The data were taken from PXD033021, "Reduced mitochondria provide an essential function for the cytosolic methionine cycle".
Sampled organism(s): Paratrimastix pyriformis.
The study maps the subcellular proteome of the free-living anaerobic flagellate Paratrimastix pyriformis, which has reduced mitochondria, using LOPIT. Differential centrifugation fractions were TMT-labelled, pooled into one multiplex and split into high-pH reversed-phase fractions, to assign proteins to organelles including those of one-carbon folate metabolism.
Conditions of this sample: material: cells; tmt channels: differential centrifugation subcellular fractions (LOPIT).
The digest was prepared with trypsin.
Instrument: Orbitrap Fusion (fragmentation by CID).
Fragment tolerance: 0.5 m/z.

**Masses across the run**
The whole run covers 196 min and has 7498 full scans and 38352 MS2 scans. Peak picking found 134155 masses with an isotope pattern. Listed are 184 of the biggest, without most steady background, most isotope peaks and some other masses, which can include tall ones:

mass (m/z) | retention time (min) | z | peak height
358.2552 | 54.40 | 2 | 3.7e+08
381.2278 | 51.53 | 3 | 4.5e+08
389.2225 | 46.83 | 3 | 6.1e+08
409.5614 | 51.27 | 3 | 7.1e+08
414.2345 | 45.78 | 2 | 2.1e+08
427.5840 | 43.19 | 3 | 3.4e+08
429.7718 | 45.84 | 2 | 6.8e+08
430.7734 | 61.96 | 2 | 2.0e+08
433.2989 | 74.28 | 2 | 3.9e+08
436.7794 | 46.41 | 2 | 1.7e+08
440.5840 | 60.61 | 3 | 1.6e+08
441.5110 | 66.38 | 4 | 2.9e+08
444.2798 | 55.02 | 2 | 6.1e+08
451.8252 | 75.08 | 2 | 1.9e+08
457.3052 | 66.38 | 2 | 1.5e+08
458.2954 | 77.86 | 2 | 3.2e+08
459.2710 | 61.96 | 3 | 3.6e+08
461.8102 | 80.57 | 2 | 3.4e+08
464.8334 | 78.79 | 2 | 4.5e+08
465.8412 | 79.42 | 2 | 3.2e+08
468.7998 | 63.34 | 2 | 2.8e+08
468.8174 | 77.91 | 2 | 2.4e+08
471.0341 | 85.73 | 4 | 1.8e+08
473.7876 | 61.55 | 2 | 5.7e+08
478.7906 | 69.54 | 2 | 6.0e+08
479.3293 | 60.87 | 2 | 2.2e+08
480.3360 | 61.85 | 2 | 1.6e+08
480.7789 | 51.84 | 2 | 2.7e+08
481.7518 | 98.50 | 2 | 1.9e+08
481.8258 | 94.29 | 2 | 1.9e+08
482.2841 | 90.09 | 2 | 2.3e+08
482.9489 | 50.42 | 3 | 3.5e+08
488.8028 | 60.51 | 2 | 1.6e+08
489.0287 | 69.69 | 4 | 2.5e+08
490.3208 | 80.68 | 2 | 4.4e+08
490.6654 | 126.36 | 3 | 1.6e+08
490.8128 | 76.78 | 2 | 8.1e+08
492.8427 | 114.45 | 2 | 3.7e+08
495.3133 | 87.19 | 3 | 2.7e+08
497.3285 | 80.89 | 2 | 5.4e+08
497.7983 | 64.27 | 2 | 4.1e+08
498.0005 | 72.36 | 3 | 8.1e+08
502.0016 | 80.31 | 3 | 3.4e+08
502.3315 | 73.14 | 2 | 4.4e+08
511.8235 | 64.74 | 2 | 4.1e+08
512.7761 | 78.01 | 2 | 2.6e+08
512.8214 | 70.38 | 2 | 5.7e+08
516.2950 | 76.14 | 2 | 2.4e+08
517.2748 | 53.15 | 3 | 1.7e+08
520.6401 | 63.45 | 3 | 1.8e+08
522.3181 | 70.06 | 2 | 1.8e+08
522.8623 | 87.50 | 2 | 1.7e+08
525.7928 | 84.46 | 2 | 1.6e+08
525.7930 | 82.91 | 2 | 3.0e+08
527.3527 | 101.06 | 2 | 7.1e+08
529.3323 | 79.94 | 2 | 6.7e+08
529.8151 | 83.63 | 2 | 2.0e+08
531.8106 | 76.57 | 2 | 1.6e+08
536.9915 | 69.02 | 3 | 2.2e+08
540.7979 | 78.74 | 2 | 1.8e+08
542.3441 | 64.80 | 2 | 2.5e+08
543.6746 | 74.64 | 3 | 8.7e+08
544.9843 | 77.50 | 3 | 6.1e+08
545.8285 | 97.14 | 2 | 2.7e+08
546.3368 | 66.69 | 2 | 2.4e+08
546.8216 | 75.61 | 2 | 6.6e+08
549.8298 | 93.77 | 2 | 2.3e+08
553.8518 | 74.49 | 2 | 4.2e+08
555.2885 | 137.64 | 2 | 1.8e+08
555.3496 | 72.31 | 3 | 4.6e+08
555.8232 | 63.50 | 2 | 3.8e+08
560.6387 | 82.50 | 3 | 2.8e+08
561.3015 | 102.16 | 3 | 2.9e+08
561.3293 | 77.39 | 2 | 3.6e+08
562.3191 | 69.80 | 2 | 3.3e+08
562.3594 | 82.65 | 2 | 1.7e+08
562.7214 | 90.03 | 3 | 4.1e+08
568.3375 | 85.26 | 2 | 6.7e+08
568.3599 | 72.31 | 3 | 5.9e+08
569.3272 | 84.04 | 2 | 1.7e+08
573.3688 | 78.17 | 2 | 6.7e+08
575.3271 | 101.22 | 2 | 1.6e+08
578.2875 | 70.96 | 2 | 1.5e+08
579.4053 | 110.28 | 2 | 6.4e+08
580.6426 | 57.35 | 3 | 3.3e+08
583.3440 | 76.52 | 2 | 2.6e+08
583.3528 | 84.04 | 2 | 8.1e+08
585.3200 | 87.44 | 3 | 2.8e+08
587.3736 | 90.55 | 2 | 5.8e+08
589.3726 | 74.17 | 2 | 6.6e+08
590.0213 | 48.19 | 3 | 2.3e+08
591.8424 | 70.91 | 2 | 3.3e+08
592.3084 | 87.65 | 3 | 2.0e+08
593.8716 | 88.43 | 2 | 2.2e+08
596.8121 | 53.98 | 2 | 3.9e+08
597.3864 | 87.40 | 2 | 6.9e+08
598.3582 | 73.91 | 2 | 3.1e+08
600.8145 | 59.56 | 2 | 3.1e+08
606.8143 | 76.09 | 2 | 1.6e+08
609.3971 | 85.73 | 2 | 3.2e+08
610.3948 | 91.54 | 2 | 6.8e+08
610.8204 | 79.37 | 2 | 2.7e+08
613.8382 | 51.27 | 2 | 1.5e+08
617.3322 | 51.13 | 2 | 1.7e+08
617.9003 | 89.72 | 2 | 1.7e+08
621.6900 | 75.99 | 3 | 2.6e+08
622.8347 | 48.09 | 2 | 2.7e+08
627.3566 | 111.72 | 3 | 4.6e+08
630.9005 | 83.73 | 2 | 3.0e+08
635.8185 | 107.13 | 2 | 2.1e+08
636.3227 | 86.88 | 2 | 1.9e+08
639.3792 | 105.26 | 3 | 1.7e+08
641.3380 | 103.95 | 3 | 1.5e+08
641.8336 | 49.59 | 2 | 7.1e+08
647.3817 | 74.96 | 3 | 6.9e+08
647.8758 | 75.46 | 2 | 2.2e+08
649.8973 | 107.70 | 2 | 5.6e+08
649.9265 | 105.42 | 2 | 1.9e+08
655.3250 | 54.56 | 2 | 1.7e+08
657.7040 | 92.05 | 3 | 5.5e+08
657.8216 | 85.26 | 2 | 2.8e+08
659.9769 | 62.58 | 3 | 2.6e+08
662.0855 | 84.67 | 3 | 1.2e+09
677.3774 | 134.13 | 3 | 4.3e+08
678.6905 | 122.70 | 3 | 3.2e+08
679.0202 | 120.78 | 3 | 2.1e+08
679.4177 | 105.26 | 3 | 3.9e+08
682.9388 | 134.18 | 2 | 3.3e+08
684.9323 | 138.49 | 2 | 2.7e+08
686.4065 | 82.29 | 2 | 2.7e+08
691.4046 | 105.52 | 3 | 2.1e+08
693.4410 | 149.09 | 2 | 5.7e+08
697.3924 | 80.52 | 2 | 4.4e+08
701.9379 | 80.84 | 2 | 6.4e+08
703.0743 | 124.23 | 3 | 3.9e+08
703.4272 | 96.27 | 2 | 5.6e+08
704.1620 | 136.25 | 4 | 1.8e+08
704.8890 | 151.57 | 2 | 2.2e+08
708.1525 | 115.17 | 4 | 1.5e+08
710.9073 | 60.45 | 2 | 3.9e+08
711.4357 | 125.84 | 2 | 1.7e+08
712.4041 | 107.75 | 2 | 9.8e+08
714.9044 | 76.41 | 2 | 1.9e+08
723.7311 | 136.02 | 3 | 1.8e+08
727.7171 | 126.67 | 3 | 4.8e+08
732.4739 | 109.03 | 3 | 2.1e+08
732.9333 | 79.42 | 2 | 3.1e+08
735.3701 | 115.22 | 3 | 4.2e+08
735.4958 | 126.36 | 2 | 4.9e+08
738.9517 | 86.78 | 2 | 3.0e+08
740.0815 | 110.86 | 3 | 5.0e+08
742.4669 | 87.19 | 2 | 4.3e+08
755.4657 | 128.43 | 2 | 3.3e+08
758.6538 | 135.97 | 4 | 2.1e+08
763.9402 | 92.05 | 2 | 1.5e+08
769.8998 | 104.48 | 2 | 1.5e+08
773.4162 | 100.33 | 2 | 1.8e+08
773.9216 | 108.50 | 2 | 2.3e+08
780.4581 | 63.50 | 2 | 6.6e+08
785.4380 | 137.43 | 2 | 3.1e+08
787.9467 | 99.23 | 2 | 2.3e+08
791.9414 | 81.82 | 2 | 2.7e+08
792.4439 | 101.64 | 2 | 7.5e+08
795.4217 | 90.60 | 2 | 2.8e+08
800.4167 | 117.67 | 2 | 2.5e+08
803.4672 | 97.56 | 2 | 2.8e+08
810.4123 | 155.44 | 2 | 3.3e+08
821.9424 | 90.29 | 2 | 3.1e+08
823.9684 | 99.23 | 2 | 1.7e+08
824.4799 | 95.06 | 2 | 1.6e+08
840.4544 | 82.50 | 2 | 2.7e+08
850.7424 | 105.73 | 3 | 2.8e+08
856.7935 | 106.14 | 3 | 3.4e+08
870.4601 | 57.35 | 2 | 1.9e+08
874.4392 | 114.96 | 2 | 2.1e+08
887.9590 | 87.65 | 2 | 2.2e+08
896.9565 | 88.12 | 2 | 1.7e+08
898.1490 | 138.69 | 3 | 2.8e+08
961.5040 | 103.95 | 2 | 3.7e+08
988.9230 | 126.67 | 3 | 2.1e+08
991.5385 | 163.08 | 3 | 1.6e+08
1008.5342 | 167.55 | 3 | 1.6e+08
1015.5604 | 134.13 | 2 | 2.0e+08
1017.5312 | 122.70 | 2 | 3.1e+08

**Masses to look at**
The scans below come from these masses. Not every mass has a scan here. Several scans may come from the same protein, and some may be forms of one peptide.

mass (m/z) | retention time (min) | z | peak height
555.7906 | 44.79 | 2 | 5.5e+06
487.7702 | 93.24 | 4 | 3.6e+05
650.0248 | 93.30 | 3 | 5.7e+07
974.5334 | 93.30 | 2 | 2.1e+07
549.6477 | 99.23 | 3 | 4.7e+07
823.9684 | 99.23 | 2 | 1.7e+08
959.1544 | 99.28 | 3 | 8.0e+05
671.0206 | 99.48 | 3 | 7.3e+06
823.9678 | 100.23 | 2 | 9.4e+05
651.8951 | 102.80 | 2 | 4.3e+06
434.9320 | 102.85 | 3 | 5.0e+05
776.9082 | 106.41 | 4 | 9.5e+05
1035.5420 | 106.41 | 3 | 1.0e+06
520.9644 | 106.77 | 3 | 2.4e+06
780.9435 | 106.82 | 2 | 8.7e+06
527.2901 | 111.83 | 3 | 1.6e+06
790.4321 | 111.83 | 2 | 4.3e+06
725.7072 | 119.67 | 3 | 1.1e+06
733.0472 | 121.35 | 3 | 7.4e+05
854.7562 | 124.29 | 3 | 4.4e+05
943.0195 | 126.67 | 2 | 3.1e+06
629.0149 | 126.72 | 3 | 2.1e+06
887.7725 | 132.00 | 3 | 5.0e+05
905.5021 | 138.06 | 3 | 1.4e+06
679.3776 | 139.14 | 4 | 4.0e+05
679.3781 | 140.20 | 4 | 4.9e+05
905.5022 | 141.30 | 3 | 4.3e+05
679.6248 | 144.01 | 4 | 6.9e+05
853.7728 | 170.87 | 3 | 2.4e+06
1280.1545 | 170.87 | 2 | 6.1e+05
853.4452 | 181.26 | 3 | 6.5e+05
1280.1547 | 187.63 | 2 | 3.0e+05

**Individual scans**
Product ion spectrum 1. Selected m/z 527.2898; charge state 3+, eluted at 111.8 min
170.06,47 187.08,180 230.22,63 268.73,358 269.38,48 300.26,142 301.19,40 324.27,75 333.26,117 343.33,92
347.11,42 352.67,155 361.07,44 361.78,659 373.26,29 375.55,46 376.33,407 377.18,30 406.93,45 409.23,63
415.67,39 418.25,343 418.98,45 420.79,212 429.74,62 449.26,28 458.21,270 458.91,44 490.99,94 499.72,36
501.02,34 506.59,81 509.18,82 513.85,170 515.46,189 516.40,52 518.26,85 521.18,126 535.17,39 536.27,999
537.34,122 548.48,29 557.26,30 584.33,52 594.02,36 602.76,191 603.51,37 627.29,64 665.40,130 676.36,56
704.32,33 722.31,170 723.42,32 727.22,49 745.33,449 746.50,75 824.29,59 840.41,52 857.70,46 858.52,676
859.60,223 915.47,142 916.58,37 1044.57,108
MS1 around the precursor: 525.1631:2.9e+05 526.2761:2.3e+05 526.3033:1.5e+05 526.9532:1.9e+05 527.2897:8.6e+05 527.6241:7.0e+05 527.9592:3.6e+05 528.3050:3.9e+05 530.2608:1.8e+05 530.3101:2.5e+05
Match: (+229.16)-LWN(+0.98)TLGEC(+57.02)K(+229.16) (confidence 0.95)
From: Guanine nucleotide-binding protein (PAPYR_234, A0ABQ8UVT2)
Ions assigned: 268.73: y2^2+; 333.26: y3^2+; 343.33: b1; 352.67: y4-H2O^2+; 361.78: y4^2+; 373.26: b4^2+; 376.33: y1; 377.18: y1 13C; 418.25: y5^2+; 420.79: b5-H2O^2+; 429.74: b5^2+; 449.26: b6-H2O^2+; 458.21: b6^2+; 513.85: b7-H2O^2+; 536.27: y2; 537.34: y2 13C; 602.76: b8^2+; 665.40: y3; 722.31: y4; 723.42: y4 13C; 745.33: b4; 746.50: b4 13C; 858.52: b5; 859.60: b5 13C; 915.47: b6; 916.58: b6 13C; 1044.57: b7

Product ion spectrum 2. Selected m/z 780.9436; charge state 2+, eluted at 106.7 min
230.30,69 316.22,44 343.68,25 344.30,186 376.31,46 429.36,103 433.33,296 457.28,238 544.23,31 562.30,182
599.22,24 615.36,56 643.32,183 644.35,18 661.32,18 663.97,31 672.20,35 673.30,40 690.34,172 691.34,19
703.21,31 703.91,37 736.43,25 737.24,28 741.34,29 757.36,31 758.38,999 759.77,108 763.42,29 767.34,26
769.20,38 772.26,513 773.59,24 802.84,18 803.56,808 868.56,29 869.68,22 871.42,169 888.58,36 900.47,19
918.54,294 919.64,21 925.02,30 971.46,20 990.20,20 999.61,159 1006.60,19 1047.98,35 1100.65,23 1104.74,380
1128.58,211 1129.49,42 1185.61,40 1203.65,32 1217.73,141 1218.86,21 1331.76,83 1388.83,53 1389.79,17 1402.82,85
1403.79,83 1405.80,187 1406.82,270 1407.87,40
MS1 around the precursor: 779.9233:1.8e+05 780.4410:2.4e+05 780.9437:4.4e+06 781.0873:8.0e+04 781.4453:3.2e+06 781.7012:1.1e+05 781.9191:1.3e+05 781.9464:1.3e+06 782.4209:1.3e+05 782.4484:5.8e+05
Match: (+229.16)-NLWDLQEGK(+229.16) (confidence 0.99)
From: Guanine nucleotide-binding protein (PAPYR_234, A0ABQ8UVT2)
Ions assigned: 316.22: a1; 344.30: b1; 376.31: y1; 429.36: a2; 433.33: y2; 457.28: b2; 562.30: y3; 615.36: a3; 643.32: b3; 644.35: b3 13C; 673.30: y4-NH3; 690.34: y4; 691.34: y4 13C; 741.34: b4-NH3; 758.38: b4; 772.26: precursor-H2O^2+; 803.56: y5; 871.42: b5; 900.47: y6-H2O; 918.54: y6; 919.64: y6 13C; 999.61: b6; 1100.65: a7; 1104.74: y7; 1128.58: b7; 1129.49: b7 13C; 1185.61: b8; 1217.73: y8; 1218.86: y8 13C

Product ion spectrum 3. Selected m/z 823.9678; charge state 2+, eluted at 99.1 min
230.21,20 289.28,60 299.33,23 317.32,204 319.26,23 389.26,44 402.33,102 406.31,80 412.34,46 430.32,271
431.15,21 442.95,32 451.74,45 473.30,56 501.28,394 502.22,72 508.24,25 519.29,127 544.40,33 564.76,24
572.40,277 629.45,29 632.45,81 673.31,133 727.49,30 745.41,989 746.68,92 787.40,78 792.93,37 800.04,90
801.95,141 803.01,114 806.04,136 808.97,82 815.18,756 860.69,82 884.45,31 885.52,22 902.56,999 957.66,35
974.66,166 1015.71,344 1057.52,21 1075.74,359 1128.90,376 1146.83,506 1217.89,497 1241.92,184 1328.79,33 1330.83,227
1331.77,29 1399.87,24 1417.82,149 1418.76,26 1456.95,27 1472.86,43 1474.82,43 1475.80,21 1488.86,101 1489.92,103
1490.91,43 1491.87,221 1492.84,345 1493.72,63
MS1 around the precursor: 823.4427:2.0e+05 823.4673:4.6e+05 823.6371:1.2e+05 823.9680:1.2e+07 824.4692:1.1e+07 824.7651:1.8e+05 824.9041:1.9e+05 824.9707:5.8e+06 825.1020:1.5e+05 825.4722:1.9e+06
Match: (+229.16)-SLAATNDLIISGSR (confidence 0.99)
From: Guanine nucleotide-binding protein (PAPYR_234, A0ABQ8UVT2)
Ions assigned: 289.28: a1; 317.32: b1; 319.26: y3; 389.26: y4-NH3; 402.33: a2; 406.31: y4; 412.34: b2-H2O; 430.32: b2; 431.15: b2 13C; 473.30: a3; 501.28: b3; 502.22: b3 13C; 519.29: y5; 544.40: a4; 572.40: b4; 632.45: y6; 673.31: b5; 727.49: y7-H2O; 745.41: y7; 787.40: b6; 815.18: precursor-H2O^2+; 860.69: y8; 884.45: b7-H2O; 902.56: b7; 957.66: y9-NH3; 974.66: y9; 1015.71: b8; 1057.52: y10-H2O; 1075.74: y10; 1128.90: b9; 1146.83: y11; 1217.89: y12; 1241.92: b10; 1328.79: b11; 1330.83: y13; 1331.77: y13 13C; 1472.86: b13

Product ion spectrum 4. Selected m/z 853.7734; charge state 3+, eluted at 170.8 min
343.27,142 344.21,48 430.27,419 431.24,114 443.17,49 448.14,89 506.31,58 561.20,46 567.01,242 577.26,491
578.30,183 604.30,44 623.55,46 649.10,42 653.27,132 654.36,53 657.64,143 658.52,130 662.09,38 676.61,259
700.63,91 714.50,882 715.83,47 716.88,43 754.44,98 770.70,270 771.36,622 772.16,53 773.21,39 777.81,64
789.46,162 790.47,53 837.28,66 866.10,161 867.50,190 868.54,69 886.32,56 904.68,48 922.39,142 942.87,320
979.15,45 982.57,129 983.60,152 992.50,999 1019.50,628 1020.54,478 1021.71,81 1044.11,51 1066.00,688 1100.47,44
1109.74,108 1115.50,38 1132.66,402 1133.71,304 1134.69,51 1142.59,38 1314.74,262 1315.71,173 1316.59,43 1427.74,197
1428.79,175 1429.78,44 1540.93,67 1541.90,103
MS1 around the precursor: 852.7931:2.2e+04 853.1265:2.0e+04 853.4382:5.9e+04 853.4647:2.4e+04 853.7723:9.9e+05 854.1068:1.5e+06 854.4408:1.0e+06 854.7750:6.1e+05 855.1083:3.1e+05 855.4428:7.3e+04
Match: (+229.16)-YLFTLDC(+57.02)GDIIN(+0.98)DLVFSPAR (confidence 0.95)
From: Guanine nucleotide-binding protein (PAPYR_234, A0ABQ8UVT2)
Ions assigned: 343.27: y3; 430.27: y4; 431.24: y4 13C; 506.31: b2; 567.01: y10^2+; 577.26: y5; 578.30: y5 13C; 623.55: y11^2+; 653.27: b3; 654.36: b3 13C; 700.63: y13-H2O^2+; 714.50: b10^2+; 754.44: b4; 771.36: b11^2+; 789.46: y7; 790.47: y7 13C; 867.50: b5; 868.54: b5 13C; 942.87: b14^2+; 982.57: b6; 1019.50: y9; 1020.54: y9 13C; 1066.00: b16^2+; 1132.66: y10; 1133.71: y10 13C; 1142.59: b7; 1314.74: b9; 1315.71: b9 13C; 1427.74: b10; 1428.79: b10 13C; 1540.93: b11

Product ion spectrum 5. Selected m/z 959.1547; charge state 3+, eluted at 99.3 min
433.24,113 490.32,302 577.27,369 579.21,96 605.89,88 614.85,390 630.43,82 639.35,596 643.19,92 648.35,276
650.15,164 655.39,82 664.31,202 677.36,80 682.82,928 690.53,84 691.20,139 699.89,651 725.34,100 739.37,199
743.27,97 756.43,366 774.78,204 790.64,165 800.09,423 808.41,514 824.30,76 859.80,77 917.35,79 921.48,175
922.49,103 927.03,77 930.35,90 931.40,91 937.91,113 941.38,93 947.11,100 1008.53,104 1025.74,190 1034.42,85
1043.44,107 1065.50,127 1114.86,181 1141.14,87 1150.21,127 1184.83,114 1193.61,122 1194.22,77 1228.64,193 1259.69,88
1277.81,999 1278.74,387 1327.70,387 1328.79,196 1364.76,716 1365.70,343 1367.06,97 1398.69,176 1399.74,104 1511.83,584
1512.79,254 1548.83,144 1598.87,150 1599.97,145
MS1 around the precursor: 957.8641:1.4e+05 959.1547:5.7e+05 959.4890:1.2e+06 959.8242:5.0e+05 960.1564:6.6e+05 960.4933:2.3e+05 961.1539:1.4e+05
Match: TALEGHTGYINAVAISPDGSLC(+57.02)ASGGK(+229.16) (confidence 0.99)
From: Guanine nucleotide-binding protein (PAPYR_234, A0ABQ8UVT2)
Ions assigned: 433.24: y2; 490.32: y3; 577.27: y4; 579.21: b11^2+; 614.85: b12^2+; 630.43: y5-H2O; 639.35: y11^2+; 648.35: y5; 655.39: b13-H2O^2+; 664.31: b13^2+; 682.82: y12^2+; 699.89: b14^2+; 739.37: y13^2+ or a8; 756.43: b15^2+; 774.78: y14^2+; 800.09: b16^2+; 808.41: y6; 824.30: y15^2+; 859.80: y16^2+; 917.35: y17^2+; 921.48: y7; 922.49: y7 13C; 930.35: b9; 1008.53: y8; 1025.74: b21-H2O^2+; 1034.42: b21^2+; 1043.44: b10; 1065.50: y9; 1114.86: b22^2+; 1141.14: b23-H2O^2+; 1150.21: b23^2+; 1193.61: b24^2+ or y22-H2O^2+; 1228.64: b12; 1259.69: y11-H2O; 1277.81: y11; 1278.74: y11 13C; 1327.70: b13; 1328.79: b13 13C; 1364.76: y12; 1365.70: y12 13C; 1398.69: b14; 1399.74: b14 13C; 1511.83: b15; 1512.79: b15 13C; 1548.83: y14; 1598.87: b16; 1599.97: b16 13C

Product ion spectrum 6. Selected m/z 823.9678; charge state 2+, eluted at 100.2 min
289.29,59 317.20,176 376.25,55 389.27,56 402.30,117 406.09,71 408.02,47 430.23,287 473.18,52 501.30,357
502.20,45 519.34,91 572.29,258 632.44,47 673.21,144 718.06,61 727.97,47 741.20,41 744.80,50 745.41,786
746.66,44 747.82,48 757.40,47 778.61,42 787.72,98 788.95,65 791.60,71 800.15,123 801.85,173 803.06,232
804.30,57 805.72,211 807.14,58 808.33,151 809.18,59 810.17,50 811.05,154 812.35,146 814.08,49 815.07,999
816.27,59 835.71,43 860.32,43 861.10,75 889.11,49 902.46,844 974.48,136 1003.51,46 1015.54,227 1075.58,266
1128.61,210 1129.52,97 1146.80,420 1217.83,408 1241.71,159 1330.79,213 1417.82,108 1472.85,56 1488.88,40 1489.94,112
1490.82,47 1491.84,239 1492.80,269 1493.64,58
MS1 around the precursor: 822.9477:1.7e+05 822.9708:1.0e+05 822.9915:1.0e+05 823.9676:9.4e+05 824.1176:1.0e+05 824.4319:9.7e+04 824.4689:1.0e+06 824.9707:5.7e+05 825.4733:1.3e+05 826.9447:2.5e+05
The same precursor as scan 3. Shared peaks include that scan's y6, y7, y8, y9, y10, y11, y12 and y13.
Match: (+229.16)-SLAATNDLIISGSR (confidence 0.99)
From: Guanine nucleotide-binding protein (PAPYR_234, A0ABQ8UVT2)
Ions assigned: 289.29: a1; 317.20: b1; 389.27: y4-NH3; 402.30: a2; 406.09: y4; 430.23: b2; 473.18: a3; 501.30: b3; 519.34: y5; 572.29: b4; 632.44: y6; 745.41: y7; 815.07: precursor-H2O^2+; 860.32: y8; 902.46: b7; 974.48: y9; 1015.54: b8; 1075.58: y10; 1128.61: b9; 1146.80: y11; 1217.83: y12; 1241.71: b10; 1330.79: y13; 1472.85: b13

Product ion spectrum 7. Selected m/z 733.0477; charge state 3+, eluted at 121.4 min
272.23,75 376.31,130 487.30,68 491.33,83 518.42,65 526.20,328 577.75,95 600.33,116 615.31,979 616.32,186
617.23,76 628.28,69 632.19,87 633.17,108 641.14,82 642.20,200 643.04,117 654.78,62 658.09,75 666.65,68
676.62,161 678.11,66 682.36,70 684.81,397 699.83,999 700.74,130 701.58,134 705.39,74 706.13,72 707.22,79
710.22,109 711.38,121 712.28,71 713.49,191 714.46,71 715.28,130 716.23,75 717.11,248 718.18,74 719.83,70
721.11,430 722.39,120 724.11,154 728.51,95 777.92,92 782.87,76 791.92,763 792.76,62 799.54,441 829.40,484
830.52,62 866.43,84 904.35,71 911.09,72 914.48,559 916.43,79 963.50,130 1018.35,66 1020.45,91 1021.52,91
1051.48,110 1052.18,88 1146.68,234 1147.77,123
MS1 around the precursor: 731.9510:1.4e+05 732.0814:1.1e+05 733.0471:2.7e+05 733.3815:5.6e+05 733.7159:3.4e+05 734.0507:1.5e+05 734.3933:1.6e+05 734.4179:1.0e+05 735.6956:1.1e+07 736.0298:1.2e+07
Match: (+229.16)-WALNDSTEHDALPFVPR (confidence 0.99)
From: Guanine nucleotide-binding protein (PAPYR_234, A0ABQ8UVT2)
Ions assigned: 272.23: y2; 487.30: b2; 518.42: y4; 526.20: y9^2+; 600.33: b3; 615.31: y5; 616.32: y5 13C; 641.14: y11^2+; 642.20: b9^2+; 684.81: y12^2+; 699.83: b10^2+; 711.38: y6-NH3; 712.28: y6-NH3 13C; 728.51: y6; 782.87: b12-H2O^2+; 791.92: b12^2+; 799.54: y7 or y14^2+; 829.40: b5; 830.52: b5 13C; 914.48: y8; 916.43: b6; 963.50: b15^2+; 1051.48: y9; 1146.68: b8; 1147.77: b8 13C

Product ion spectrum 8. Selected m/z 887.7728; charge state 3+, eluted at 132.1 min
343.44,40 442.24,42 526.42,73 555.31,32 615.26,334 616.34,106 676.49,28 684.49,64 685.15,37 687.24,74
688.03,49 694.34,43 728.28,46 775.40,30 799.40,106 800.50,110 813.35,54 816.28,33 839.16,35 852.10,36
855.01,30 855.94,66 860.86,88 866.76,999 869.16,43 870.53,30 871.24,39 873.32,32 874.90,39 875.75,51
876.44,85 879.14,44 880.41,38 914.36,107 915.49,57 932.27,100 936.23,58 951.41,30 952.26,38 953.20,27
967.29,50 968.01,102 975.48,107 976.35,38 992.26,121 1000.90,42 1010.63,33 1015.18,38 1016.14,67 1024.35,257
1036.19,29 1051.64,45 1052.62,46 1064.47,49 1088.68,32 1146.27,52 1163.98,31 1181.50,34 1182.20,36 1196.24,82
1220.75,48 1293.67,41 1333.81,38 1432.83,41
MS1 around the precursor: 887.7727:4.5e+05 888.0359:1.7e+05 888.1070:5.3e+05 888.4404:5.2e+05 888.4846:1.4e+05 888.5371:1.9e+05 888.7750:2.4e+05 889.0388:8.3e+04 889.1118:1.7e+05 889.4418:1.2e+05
Relative to scan 7, the neutral mass is about 464.18 Da heavier. The peaks in common include scan 7's y5, y6, y8 and y9. Moved by the same mass, divided by the ion's charge: that scan's b2 to 951.41 (b6 here), b3 to 1064.47 (b7 here), b5 to 1293.67 (b9 here), b10^2+ to 932.27 (b14^2+ here), b12^2+ to 1024.35 (b16^2+ here).
Match: (+229.16)-SVMM(+15.99)WALNDSTEHDALPFVPR (confidence 0.50) or (+229.16)-SVM(+15.99)MWALNDSTEHDALPFVPR (confidence 0.50)
The site of the modification is ambiguous.
From: Guanine nucleotide-binding protein (PAPYR_234, A0ABQ8UVT2)
Ions assigned, taking the likeliest candidate: 615.26: y5; 616.34: y5 13C; 694.34: b4; 728.28: y6; 799.40: y7 or y14^2+; 855.94: y15^2+; 880.41: b5; 914.36: y8; 915.49: y8 13C; 932.27: b14^2+; 951.41: b6; 975.48: y17-H2O^2+; 1024.35: b16^2+; 1051.64: y9; 1064.47: b7; 1293.67: b9

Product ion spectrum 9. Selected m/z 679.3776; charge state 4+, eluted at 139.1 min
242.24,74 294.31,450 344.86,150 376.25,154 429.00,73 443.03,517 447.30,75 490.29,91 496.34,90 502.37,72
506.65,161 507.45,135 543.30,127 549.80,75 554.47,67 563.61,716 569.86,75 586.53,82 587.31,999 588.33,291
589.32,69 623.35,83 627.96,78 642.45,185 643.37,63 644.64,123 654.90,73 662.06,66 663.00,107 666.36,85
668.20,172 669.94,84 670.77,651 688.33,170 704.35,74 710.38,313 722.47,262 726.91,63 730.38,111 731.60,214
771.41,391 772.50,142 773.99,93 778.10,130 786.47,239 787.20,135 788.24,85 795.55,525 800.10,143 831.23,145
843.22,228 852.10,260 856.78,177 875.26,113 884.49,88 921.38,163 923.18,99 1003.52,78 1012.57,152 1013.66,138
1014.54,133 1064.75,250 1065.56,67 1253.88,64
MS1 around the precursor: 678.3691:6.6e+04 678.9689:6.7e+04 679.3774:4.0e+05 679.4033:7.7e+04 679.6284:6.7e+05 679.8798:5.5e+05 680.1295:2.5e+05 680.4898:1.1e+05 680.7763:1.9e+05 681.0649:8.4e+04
Match: (+229.16)-TLVVELQLQSEELEGETPNK(+229.16) (confidence 0.99)
From: Guanine nucleotide-binding protein (PAPYR_234, A0ABQ8UVT2)
Ions assigned: 294.31: y3^2+; 344.86: y4^2+; 376.25: y1; 443.03: b6^2+; 490.29: y2; 502.37: y7^2+; 543.30: b3; 587.31: y3; 588.33: y3 13C; 623.35: y9^2+; 642.45: b4; 643.37: b4 13C; 662.06: b10-H2O^2+; 670.77: b10^2+; 688.33: y4; 722.47: y11-H2O^2+; 731.60: y11^2+; 771.41: b5; 772.50: b5 13C; 786.47: y12-H2O^2+; 795.55: y12^2+; 800.10: b12^2+; 852.10: y13^2+; 856.78: b13^2+; 884.49: b6; 1003.52: y7; 1012.57: b7; 1064.75: b17^2+; 1253.88: b9

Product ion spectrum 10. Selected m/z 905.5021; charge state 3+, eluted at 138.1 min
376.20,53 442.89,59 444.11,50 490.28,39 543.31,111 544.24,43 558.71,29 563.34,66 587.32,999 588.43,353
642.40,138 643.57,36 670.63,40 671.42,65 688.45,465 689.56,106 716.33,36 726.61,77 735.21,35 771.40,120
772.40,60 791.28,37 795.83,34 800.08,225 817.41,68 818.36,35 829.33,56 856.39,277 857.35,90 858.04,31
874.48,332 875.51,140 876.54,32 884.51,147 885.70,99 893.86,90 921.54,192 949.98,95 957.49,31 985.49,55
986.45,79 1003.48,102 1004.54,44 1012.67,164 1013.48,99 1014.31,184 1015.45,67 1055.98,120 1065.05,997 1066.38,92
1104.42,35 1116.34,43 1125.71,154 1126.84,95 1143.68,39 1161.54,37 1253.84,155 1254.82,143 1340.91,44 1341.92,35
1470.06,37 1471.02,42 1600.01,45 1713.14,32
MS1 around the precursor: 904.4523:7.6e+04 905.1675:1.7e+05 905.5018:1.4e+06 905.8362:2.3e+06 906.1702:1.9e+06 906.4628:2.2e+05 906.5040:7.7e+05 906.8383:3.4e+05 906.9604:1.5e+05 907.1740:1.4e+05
The same neutral mass as scan 9, at another charge. Shared peaks include that scan's b12^2+, b17^2+, y1, y2, y3, y4, y7 and y12^2+.
Match: (+229.16)-TLVVELQLQSEELEGETPNK(+229.16) (confidence 0.99)
From: Guanine nucleotide-binding protein (PAPYR_234, A0ABQ8UVT2)
Ions assigned: 376.20: y1; 490.28: y2; 543.31: b3; 544.24: b3 13C; 558.71: y8^2+; 587.32: y3; 588.43: y3 13C; 642.40: b4; 643.57: b4 13C; 688.45: y4; 689.56: y4 13C; 771.40: b5; 772.40: b5 13C; 795.83: y12^2+; 800.08: b12^2+; 817.41: y5; 818.36: y5 13C; 856.39: y6-H2O or b13^2+; 874.48: y6; 875.51: y6 13C; 884.51: b6; 885.70: b6 13C; 949.98: b15^2+; 985.49: y7-H2O; 986.45: y7-NH3; 1003.48: y7; 1004.54: y7 13C; 1012.67: b7; 1013.48: b7 13C; 1014.31: b16^2+; 1055.98: b17-H2O^2+ or b17-NH3^2+; 1065.05: b17^2+; 1125.71: b8; 1126.84: b8 13C; 1253.84: b9; 1254.82: b9 13C; 1340.91: b10; 1341.92: b10 13C

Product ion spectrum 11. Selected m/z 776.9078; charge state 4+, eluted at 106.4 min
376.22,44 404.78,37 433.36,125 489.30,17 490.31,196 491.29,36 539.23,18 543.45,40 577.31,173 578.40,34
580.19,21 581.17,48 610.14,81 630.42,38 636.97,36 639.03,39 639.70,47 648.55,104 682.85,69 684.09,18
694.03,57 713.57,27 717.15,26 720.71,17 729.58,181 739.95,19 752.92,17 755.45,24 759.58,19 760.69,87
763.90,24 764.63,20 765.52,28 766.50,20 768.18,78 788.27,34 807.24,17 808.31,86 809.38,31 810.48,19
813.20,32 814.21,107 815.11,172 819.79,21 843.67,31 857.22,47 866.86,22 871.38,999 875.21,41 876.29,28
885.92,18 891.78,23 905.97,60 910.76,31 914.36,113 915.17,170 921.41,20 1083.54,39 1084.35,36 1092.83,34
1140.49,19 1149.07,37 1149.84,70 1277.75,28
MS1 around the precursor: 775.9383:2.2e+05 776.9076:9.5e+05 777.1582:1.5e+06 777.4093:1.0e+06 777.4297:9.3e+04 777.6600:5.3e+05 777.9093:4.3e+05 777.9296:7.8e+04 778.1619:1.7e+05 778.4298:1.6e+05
Against scan 5, the neutral mass is about 229.16 Da heavier. The peaks in common include that scan's y2, y3, y4, y5, y6, y11 and y12^2+. Moved by the same mass, divided by the ion's charge: scan 5's b12^2+ to 729.58, b14^2+ to 814.21, b15^2+ to 871.38, b16^2+ to 914.36, b21^2+ to 1149.07.
Match: (+229.16)-TALEGHTGYINAVAISPDGSLC(+57.02)ASGGK(+229.16) (confidence 0.99)
From: Guanine nucleotide-binding protein (PAPYR_234, A0ABQ8UVT2)
Ions assigned: 376.22: y1; 404.78: y6^2+; 433.36: y2; 490.31: y3; 491.29: y3 13C; 577.31: y4; 578.40: y4 13C; 636.97: b10^2+; 648.55: y5; 682.85: y12^2+; 729.58: b12^2+; 808.31: y6; 809.38: y6 13C; 814.21: b14^2+; 871.38: b15^2+; 914.36: b16^2+; 1092.83: b20^2+; 1149.07: b21^2+; 1277.75: y11

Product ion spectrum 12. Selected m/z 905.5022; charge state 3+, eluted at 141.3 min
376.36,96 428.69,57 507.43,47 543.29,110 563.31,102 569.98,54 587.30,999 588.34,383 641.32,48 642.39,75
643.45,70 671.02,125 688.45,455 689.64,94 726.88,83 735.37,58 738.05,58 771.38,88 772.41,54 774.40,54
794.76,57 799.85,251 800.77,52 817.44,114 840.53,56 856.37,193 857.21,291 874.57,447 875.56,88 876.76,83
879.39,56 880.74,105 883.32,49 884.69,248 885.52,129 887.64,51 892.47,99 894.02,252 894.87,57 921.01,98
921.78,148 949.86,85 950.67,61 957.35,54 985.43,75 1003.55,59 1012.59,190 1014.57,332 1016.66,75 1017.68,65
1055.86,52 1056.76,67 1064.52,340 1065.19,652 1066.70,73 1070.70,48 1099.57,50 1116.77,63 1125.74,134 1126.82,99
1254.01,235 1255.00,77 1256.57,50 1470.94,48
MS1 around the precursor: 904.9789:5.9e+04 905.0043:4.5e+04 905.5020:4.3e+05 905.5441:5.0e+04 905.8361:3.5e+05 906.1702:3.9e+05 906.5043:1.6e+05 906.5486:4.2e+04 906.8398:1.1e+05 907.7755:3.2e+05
Same precursor as scan 10, but 3 min later. Shared peaks include scan 10's b12^2+, b15^2+, y1, y3, y4, y5, y6 and y7.
Match: (+229.16)-TLVVELQLQSEELEGETPNK(+229.16) (confidence 0.99)
From: Guanine nucleotide-binding protein (PAPYR_234, A0ABQ8UVT2)
Ions assigned: 376.36: y1; 543.29: b3; 587.30: y3; 588.34: y3 13C; 642.39: b4; 671.02: b10^2+; 688.45: y4; 689.64: y4 13C; 735.37: b11^2+; 771.38: b5; 772.41: b5 13C; 799.85: b12^2+; 817.44: y5; 856.37: b13^2+ or y6-H2O; 874.57: y6; 875.56: y6 13C; 884.69: b6; 885.52: b6 13C; 921.01: b14^2+; 949.86: b15^2+; 1003.55: y7; 1012.59: b7; 1064.52: b17^2+; 1099.57: y8-NH3; 1116.77: y8; 1125.74: b8; 1126.82: b8 13C; 1254.01: b9; 1255.00: b9 13C

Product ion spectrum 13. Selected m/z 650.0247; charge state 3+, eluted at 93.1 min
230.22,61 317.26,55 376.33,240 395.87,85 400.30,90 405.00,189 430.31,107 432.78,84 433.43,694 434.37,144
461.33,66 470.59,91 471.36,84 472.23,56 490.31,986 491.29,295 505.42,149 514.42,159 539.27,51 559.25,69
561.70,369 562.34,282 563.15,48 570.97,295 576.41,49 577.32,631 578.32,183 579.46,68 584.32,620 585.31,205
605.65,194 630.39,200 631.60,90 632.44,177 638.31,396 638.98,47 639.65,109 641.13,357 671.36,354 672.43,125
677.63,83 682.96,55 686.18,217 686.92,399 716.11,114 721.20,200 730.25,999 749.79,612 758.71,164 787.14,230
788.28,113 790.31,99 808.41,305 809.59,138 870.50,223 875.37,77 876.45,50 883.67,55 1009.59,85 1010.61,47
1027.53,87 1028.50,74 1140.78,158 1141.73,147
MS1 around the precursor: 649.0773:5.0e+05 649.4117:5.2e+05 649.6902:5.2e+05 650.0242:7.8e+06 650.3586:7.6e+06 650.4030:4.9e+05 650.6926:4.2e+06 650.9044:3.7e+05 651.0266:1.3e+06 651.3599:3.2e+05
Relative to scan 5, this peptide measures about 927.39 Da lighter. Recurring here: scan 5's y2, y3, y4, y6, y11^2+ and y12^2+. Moved by the same mass, divided by the ion's charge: that scan's b13 to 400.30 (b2 here), b15 to 584.32 (b4 here), b16 to 671.36 (b5 here), b21^2+ to 570.97 (b10^2+ here).
Match: (+229.16)-AVAISPDGSLC(+57.02)ASGGK(+229.16) (confidence 0.99)
From: Guanine nucleotide-binding protein (PAPYR_234, A0ABQ8UVT2)
Ions assigned: 376.33: y1; 400.30: b2; 405.00: y6^2+; 433.43: y2; 434.37: y2 13C; 461.33: y7^2+; 490.31: y3; 491.29: y3 13C; 514.42: b9^2+; 559.25: y4-H2O; 561.70: b10-H2O^2+; 570.97: b10^2+; 577.32: y4; 578.32: y4 13C; 584.32: b4; 585.31: b4 13C; 630.39: y5-H2O or y11-H2O^2+; 639.65: y11^2+; 671.36: b5; 672.43: b5 13C; 677.63: b12-H2O^2+; 682.96: y12^2+; 730.25: b13^2+; 758.71: b14^2+; 787.14: b15^2+; 790.31: y6-H2O; 808.41: y6; 809.59: y6 13C; 883.67: b7; 1009.59: b9-H2O; 1010.61: b9-H2O 13C; 1027.53: b9; 1140.78: b10

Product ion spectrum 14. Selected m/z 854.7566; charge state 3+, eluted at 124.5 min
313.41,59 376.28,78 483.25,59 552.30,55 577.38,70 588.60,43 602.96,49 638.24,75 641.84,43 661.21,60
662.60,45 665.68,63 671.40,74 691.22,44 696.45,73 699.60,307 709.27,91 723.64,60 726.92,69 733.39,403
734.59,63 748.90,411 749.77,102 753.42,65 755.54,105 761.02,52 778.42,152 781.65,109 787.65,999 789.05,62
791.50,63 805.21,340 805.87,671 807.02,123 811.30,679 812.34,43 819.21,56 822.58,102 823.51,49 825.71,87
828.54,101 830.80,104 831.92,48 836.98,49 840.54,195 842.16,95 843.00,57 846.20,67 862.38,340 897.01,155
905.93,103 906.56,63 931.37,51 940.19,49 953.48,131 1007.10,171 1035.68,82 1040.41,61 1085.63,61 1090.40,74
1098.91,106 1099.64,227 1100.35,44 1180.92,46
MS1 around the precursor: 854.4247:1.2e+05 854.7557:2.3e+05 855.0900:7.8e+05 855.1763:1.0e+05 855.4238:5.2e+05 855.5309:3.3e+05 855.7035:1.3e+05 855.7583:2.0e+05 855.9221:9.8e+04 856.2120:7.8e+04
Match: (+229.16)-MTGHNHFVEDVILSSDGQYAL (confidence 0.99)
From: Guanine nucleotide-binding protein (PAPYR_234, A0ABQ8UVT2)
Ions assigned: 577.38: b8^2+; 638.24: b4-H2O; 641.84: b9^2+; 699.60: b10^2+; 733.39: b18^3+; 748.90: b11^2+; 787.65: b19^3+; 805.87: b12^2+; 811.30: b20^3+; 840.54: y8; 862.38: b13^2+; 905.93: b14^2+; 953.48: y9; 1098.91: b18^2+

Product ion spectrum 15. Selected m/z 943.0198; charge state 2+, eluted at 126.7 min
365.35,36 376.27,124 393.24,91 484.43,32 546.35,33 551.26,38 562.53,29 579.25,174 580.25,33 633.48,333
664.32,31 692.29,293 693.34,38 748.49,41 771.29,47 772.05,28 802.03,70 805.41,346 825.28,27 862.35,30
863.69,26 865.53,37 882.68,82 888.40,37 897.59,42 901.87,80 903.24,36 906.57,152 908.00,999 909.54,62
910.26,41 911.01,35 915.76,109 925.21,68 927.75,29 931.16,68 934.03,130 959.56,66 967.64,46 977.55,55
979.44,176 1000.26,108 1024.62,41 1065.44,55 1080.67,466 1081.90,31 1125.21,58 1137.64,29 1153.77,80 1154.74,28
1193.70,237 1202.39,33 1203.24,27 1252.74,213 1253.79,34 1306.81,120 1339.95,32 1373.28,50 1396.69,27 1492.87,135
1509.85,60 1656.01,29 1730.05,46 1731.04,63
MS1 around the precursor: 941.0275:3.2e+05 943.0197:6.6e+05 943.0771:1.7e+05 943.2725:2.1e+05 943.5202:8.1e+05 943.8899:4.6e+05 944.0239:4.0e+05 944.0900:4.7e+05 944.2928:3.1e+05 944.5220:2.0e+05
Match: (+229.16)-YWLITAC(+57.02)DSGIK(+229.16) (confidence 0.99)
From: Guanine nucleotide-binding protein (PAPYR_234, A0ABQ8UVT2)
Ions assigned: 365.35: a1; 376.27: y1; 393.24: b1; 546.35: y3; 551.26: a2; 579.25: b2; 580.25: b2 13C; 633.48: y4; 664.32: a3; 692.29: b3; 693.34: b3 13C; 748.49: y5; 805.41: b4; 888.40: b5-H2O; 906.57: b5; 934.03: precursor-H2O^2+; 959.56: b6-H2O; 977.55: b6; 979.44: y7; 1080.67: y8; 1137.64: b7; 1193.70: y9; 1252.74: b8; 1253.79: b8 13C; 1306.81: y10; 1396.69: b10; 1492.87: y11; 1509.85: b11

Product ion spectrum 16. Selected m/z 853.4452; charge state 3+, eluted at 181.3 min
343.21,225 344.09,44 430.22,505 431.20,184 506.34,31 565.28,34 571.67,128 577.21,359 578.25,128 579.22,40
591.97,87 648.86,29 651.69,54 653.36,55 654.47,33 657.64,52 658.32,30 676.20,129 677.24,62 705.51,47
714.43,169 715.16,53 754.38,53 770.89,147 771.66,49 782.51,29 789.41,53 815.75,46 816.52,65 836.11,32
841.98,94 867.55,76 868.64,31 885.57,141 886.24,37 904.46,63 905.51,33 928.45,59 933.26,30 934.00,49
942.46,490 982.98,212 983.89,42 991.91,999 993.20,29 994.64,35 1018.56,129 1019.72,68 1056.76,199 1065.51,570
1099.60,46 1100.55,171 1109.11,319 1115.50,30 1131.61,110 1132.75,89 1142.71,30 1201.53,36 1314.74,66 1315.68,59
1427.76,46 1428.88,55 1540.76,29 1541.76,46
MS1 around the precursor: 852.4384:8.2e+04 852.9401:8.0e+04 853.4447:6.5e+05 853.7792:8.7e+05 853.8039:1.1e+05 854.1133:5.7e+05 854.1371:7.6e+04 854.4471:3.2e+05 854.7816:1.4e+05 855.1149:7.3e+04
Relative to scan 4, the neutral mass is about 0.98 Da lighter. The peaks in common include that scan's b10^2+, b11, b11^2+, b14^2+, b16^2+, y3, y4 and y5.
Match: (+229.16)-YLFTLDC(+57.02)GDIINDLVFSPAR (confidence 0.99)
From: Guanine nucleotide-binding protein (PAPYR_234, A0ABQ8UVT2)
Ions assigned: 343.21: y3; 430.22: y4; 431.20: y4 13C; 506.34: b2; 577.21: y5; 578.25: y5 13C; 653.36: b3; 658.32: y6-H2O; 676.20: y6; 677.24: y6 13C; 705.51: b10-H2O^2+; 714.43: b10^2+; 754.38: b4; 770.89: b11^2+; 867.55: b5; 868.64: b5 13C; 885.57: b13^2+; 904.46: y8; 905.51: y8 13C; 942.46: b14^2+; 982.98: b15-H2O^2+ or b15-NH3^2+; 991.91: b15^2+; 1018.56: y9; 1019.72: y9 13C; 1065.51: b16^2+; 1099.60: b17-H2O^2+; 1131.61: y10; 1132.75: y10 13C; 1142.71: b7; 1314.74: b9; 1315.68: b9 13C; 1427.76: b10; 1540.76: b11

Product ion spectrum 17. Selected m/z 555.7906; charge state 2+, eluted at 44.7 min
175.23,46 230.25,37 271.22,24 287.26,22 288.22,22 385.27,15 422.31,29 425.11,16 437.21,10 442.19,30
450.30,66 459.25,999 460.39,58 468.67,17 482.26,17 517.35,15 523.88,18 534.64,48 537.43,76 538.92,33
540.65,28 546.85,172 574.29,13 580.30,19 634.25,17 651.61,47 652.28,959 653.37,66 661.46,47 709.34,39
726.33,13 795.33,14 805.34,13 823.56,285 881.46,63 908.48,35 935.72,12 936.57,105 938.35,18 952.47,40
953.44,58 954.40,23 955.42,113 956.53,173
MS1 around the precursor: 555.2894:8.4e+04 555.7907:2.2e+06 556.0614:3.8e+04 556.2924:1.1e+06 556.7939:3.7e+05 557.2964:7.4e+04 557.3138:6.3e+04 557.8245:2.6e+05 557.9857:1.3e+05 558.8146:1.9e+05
Match: (+229.16)-GYSDGNIR (confidence 0.99)
From: Guanine nucleotide-binding protein (PAPYR_234, A0ABQ8UVT2)
Ions assigned: 175.23: y1; 230.25: y4^2+; 271.22: y2-NH3; 287.26: b1; 422.31: a2; 450.30: b2; 459.25: y4; 460.39: y4 13C; 537.43: b3; 546.85: precursor-H2O^2+; 652.28: b4; 653.37: b4 13C; 661.46: y6; 709.34: b5; 823.56: b6; 908.48: a7; 936.57: b7

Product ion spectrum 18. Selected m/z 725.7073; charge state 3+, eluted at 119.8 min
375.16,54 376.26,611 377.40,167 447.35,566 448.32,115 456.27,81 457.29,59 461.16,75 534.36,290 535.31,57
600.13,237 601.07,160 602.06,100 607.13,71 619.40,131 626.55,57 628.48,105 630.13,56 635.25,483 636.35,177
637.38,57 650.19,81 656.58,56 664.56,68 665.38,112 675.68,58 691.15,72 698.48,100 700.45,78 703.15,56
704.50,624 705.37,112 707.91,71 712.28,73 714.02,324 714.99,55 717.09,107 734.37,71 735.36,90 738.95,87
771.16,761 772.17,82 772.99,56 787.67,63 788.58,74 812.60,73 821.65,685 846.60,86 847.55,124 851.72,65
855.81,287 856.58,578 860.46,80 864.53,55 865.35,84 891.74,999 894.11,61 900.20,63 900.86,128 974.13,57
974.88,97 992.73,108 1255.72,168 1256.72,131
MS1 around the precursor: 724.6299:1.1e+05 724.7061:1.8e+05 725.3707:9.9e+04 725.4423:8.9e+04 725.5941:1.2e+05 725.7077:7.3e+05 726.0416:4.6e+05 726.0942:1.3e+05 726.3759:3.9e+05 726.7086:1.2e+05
Match: (+229.16)-YTIQ(+0.98)EC(+57.02)TEWVTSAK(+229.16) (confidence 0.60)
From: Guanine nucleotide-binding protein (PAPYR_234, A0ABQ8UVT2), if the peptide is right
Ions assigned: 376.26: y1; 377.40: y1 13C; 447.35: y2; 448.32: y2 13C; 534.36: y3; 535.31: y3 13C; 619.40: b8-H2O^2+; 628.48: b8^2+; 635.25: y4; 636.35: y4 13C; 734.37: y5; 771.16: b10^2+; 821.65: b11^2+; 847.55: b5-H2O; 865.35: b5 or b12^2+; 891.74: y13^2+ or b13-H2O^2+; 900.86: b13^2+; 1255.72: b8; 1256.72: b8 13C

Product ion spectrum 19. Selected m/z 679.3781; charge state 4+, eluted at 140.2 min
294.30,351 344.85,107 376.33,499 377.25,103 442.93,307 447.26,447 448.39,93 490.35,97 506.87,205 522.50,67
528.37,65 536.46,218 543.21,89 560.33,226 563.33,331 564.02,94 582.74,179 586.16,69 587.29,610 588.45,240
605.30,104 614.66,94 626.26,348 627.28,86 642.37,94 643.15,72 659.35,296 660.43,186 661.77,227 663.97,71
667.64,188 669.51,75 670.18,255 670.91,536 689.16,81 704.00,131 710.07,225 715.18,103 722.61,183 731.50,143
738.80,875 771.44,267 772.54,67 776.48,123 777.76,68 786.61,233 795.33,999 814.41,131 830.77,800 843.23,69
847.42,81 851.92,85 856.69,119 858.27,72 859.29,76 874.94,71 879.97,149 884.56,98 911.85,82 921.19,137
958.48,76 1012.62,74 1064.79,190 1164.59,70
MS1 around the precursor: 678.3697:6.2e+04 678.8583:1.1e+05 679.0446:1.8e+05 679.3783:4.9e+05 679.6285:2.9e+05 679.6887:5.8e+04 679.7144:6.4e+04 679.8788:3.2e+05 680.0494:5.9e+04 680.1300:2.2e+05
Same neutral mass as scan 10, in a different charge state, but 2 min later. Recurring here: scan 10's b4, b5, b6, b7, b17^2+, y1, y2 and y3.
Match: (+229.16)-TLVVELQLQSEELEGETPNK(+229.16) (confidence 0.99)
From: Guanine nucleotide-binding protein (PAPYR_234, A0ABQ8UVT2)
Ions assigned: 294.30: y3^2+; 344.85: y4^2+; 376.33: y1; 377.25: y1 13C; 442.93: b6^2+; 490.35: y2; 543.21: b3; 563.33: b8^2+; 587.29: y3; 588.45: y3 13C; 642.37: b4; 670.91: b10^2+; 731.50: y11^2+; 771.44: b5; 772.54: b5 13C; 795.33: y12^2+; 847.42: b13-H2O^2+; 851.92: y13^2+; 856.69: b13^2+; 884.56: b6; 921.19: b14^2+; 1012.62: b7; 1064.79: b17^2+

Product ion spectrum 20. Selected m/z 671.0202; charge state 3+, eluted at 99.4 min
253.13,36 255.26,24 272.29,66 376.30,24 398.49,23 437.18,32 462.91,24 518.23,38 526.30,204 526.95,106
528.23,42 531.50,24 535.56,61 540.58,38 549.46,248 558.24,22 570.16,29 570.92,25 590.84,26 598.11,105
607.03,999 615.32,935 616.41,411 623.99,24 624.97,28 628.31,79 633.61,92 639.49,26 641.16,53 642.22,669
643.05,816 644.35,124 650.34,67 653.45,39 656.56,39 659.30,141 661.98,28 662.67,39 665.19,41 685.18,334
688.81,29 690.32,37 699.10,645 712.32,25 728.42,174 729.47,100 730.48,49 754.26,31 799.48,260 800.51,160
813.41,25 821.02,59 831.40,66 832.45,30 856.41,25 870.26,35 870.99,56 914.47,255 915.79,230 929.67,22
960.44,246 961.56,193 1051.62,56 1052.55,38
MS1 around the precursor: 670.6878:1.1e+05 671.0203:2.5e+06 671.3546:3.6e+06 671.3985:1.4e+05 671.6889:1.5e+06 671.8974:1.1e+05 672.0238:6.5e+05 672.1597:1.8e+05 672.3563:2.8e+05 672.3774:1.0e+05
Against scan 7, the neutral mass is about 186.08 Da lighter. Shared peaks include that scan's y4, y5, y6, y8, y9, y9^2+ and y12^2+. Moved by the same mass, divided by the ion's charge: scan 7's b8 to 960.44 (b7 here), b9^2+ to 549.46 (b8^2+ here), b10^2+ to 607.03 (b9^2+ here), b12^2+ to 699.10 (b11^2+ here).
Match: (+229.16)-ALNDSTEHDALPFVPR (confidence 0.99)
From: Guanine nucleotide-binding protein (PAPYR_234, A0ABQ8UVT2)
Ions assigned: 518.23: y4; 526.30: y9^2+; 528.23: b3; 549.46: b8^2+; 590.84: y10^2+; 607.03: b9^2+; 615.32: y5; 616.41: y5 13C; 633.61: b10-H2O^2+ or b10-NH3^2+; 642.22: b10^2+; 685.18: y12^2+; 699.10: b11^2+; 712.32: b5-H2O; 728.42: y6; 729.47: y6 13C; 799.48: y7; 800.51: y7 13C; 813.41: b6-H2O; 821.02: b13^2+; 831.40: b6; 832.45: b6 13C; 914.47: y8; 960.44: b7; 1051.62: y9; 1052.55: y9 13C

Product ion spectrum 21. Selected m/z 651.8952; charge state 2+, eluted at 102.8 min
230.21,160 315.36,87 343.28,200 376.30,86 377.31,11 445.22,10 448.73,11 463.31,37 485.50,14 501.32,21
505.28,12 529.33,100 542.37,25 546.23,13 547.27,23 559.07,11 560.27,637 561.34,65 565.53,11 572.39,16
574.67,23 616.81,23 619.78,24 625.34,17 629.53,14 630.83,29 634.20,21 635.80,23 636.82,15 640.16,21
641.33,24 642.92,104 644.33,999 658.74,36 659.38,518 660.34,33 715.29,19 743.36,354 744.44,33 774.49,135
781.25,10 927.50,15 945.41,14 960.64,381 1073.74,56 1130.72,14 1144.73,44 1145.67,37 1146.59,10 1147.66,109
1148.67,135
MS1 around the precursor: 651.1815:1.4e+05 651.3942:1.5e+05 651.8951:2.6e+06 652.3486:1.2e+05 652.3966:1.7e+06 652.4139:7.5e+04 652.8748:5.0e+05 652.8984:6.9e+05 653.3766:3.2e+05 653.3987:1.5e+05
Match: (+229.16)-IWDVPSK(+229.16) (confidence 0.99)
From: Guanine nucleotide-binding protein (PAPYR_234, A0ABQ8UVT2)
Ions assigned: 315.36: a1; 343.28: b1; 376.30: y1; 377.31: y1 13C; 463.31: y2; 501.32: a2; 529.33: b2; 542.37: y3-H2O; 560.27: y3; 561.34: y3 13C; 641.33: y4-H2O; 642.92: precursor-H2O^2+; 644.33: b3; 659.38: y4; 660.34: y4 13C; 743.36: b4; 744.44: b4 13C; 774.49: y5; 927.50: b6; 960.64: y6

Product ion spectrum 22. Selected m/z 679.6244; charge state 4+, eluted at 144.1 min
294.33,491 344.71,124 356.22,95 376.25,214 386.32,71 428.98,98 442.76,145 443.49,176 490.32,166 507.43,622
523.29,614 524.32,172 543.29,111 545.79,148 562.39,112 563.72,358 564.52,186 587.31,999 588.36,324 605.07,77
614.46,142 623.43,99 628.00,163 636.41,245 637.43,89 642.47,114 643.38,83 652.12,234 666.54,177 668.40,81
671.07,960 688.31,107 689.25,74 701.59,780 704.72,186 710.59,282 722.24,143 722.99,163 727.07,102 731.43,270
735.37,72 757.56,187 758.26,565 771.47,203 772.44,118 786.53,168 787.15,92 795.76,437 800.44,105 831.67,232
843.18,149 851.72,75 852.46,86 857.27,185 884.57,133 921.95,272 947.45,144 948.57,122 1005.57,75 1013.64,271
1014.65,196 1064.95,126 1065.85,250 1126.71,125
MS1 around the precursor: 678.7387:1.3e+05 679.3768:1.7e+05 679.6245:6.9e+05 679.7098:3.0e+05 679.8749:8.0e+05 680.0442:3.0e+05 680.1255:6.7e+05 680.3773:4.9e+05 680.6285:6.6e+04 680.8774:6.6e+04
Against scan 12, the neutral mass is about 0.98 Da heavier. Shared peaks include that scan's b3, b4, b5, b6, b17^2+, y1, y3 and y4.
Match: (+229.16)-TLVVELQ(+0.98)LQSEELEGETPNK(+229.16) (confidence 0.98)
From: Guanine nucleotide-binding protein (PAPYR_234, A0ABQ8UVT2)
Ions assigned: 294.33: y3^2+; 344.71: y4^2+; 376.25: y1; 386.32: b5^2+; 490.32: y2; 507.43: b7^2+; 543.29: b3; 587.31: y3; 588.36: y3 13C; 623.43: y9^2+; 642.47: b4; 688.31: y4; 727.07: b11-H2O^2+; 731.43: y11^2+; 771.47: b5; 772.44: b5 13C; 795.76: y12^2+; 800.44: b12^2+ or y5-NH3; 851.72: y13^2+; 884.57: b6; 1005.57: b16-H2O^2+; 1013.64: b7; 1064.95: b17^2+; 1126.71: b8

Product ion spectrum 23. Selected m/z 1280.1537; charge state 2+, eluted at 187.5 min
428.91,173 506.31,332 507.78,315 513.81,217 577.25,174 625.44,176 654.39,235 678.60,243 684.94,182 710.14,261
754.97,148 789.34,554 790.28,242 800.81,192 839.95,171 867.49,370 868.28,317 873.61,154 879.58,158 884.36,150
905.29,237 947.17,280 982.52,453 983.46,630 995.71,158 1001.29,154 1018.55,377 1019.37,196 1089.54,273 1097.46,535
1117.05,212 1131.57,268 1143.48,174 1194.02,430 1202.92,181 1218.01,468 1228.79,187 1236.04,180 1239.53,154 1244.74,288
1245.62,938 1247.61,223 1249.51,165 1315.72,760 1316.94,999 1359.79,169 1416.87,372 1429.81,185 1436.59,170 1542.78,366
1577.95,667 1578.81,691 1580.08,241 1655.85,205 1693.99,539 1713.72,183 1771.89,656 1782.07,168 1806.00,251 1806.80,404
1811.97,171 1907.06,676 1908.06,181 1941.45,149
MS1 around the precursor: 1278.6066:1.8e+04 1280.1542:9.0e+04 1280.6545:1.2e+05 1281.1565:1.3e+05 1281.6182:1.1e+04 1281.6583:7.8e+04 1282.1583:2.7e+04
Match: unknown

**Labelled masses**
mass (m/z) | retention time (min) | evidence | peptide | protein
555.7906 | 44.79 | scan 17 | (+229.16)-GYSDGNIR | Guanine nucleotide-binding protein (A0ABQ8UVT2)
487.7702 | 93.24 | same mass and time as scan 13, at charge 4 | (+229.16)-AVAISPDGSLC(+57.02)ASGGK(+229.16) | Guanine nucleotide-binding protein (A0ABQ8UVT2)
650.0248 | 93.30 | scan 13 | (+229.16)-AVAISPDGSLC(+57.02)ASGGK(+229.16) | Guanine nucleotide-binding protein (A0ABQ8UVT2)
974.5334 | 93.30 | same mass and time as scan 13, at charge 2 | (+229.16)-AVAISPDGSLC(+57.02)ASGGK(+229.16) | Guanine nucleotide-binding protein (A0ABQ8UVT2)
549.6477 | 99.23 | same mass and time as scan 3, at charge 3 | (+229.16)-SLAATNDLIISGSR | Guanine nucleotide-binding protein (A0ABQ8UVT2)
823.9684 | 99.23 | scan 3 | (+229.16)-SLAATNDLIISGSR | Guanine nucleotide-binding protein (A0ABQ8UVT2)
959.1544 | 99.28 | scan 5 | TALEGHTGYINAVAISPDGSLC(+57.02)ASGGK(+229.16) | Guanine nucleotide-binding protein (A0ABQ8UVT2)
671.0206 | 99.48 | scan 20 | (+229.16)-ALNDSTEHDALPFVPR | Guanine nucleotide-binding protein (A0ABQ8UVT2)
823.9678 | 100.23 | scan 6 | (+229.16)-SLAATNDLIISGSR | Guanine nucleotide-binding protein (A0ABQ8UVT2)
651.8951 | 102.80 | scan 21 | (+229.16)-IWDVPSK(+229.16) | Guanine nucleotide-binding protein (A0ABQ8UVT2)
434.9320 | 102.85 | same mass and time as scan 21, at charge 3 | (+229.16)-IWDVPSK(+229.16) | Guanine nucleotide-binding protein (A0ABQ8UVT2)
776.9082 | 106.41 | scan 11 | (+229.16)-TALEGHTGYINAVAISPDGSLC(+57.02)ASGGK(+229.16) | Guanine nucleotide-binding protein (A0ABQ8UVT2)
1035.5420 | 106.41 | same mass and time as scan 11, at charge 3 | (+229.16)-TALEGHTGYINAVAISPDGSLC(+57.02)ASGGK(+229.16) | Guanine nucleotide-binding protein (A0ABQ8UVT2)
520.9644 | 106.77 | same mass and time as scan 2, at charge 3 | (+229.16)-NLWDLQEGK(+229.16) | Guanine nucleotide-binding protein (A0ABQ8UVT2)
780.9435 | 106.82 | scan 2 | (+229.16)-NLWDLQEGK(+229.16) | Guanine nucleotide-binding protein (A0ABQ8UVT2)
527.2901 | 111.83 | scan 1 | (+229.16)-LWN(+0.98)TLGEC(+57.02)K(+229.16) | Guanine nucleotide-binding protein (A0ABQ8UVT2)
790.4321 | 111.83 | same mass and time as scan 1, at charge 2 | (+229.16)-LWN(+0.98)TLGEC(+57.02)K(+229.16) | Guanine nucleotide-binding protein (A0ABQ8UVT2)
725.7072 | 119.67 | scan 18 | (+229.16)-YTIQ(+0.98)EC(+57.02)TEWVTSAK(+229.16) (uncertain) | Guanine nucleotide-binding protein (A0ABQ8UVT2), if the peptide is right
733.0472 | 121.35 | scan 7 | (+229.16)-WALNDSTEHDALPFVPR | Guanine nucleotide-binding protein (A0ABQ8UVT2)
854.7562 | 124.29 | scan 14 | (+229.16)-MTGHNHFVEDVILSSDGQYAL | Guanine nucleotide-binding protein (A0ABQ8UVT2)
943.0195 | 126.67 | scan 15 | (+229.16)-YWLITAC(+57.02)DSGIK(+229.16) | Guanine nucleotide-binding protein (A0ABQ8UVT2)
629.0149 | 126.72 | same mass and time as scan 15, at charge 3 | (+229.16)-YWLITAC(+57.02)DSGIK(+229.16) | Guanine nucleotide-binding protein (A0ABQ8UVT2)
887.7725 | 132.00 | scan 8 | (+229.16)-SVMM(+15.99)WALNDSTEHDALPFVPR (site uncertain) | Guanine nucleotide-binding protein (A0ABQ8UVT2)
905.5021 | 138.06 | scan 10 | (+229.16)-TLVVELQLQSEELEGETPNK(+229.16) | Guanine nucleotide-binding protein (A0ABQ8UVT2)
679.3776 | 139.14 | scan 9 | (+229.16)-TLVVELQLQSEELEGETPNK(+229.16) | Guanine nucleotide-binding protein (A0ABQ8UVT2)
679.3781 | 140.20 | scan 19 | (+229.16)-TLVVELQLQSEELEGETPNK(+229.16) | Guanine nucleotide-binding protein (A0ABQ8UVT2)
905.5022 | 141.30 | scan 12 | (+229.16)-TLVVELQLQSEELEGETPNK(+229.16) | Guanine nucleotide-binding protein (A0ABQ8UVT2)
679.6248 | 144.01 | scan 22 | (+229.16)-TLVVELQ(+0.98)LQSEELEGETPNK(+229.16) | Guanine nucleotide-binding protein (A0ABQ8UVT2)
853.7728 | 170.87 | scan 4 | (+229.16)-YLFTLDC(+57.02)GDIIN(+0.98)DLVFSPAR | Guanine nucleotide-binding protein (A0ABQ8UVT2)
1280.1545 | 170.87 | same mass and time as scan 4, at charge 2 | (+229.16)-YLFTLDC(+57.02)GDIIN(+0.98)DLVFSPAR | Guanine nucleotide-binding protein (A0ABQ8UVT2)
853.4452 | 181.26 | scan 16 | (+229.16)-YLFTLDC(+57.02)GDIINDLVFSPAR | Guanine nucleotide-binding protein (A0ABQ8UVT2)
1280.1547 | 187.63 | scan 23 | unassigned | -

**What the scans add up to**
- Scans 1, 2, 3, 4, 5, 6, 7, 8, 9, 10, 11, 12, 13, 14, 15, 16, 17, 19, 20, 21 and 22: 14 peptides of Guanine nucleotide-binding protein (PAPYR_234, A0ABQ8UVT2). These scans cover residues 26-39, 42-62, 65-85, 137-145, 190-216, 221-261, 269-288 and 307-321 of its 321 residues. Scan 18 may belong here too.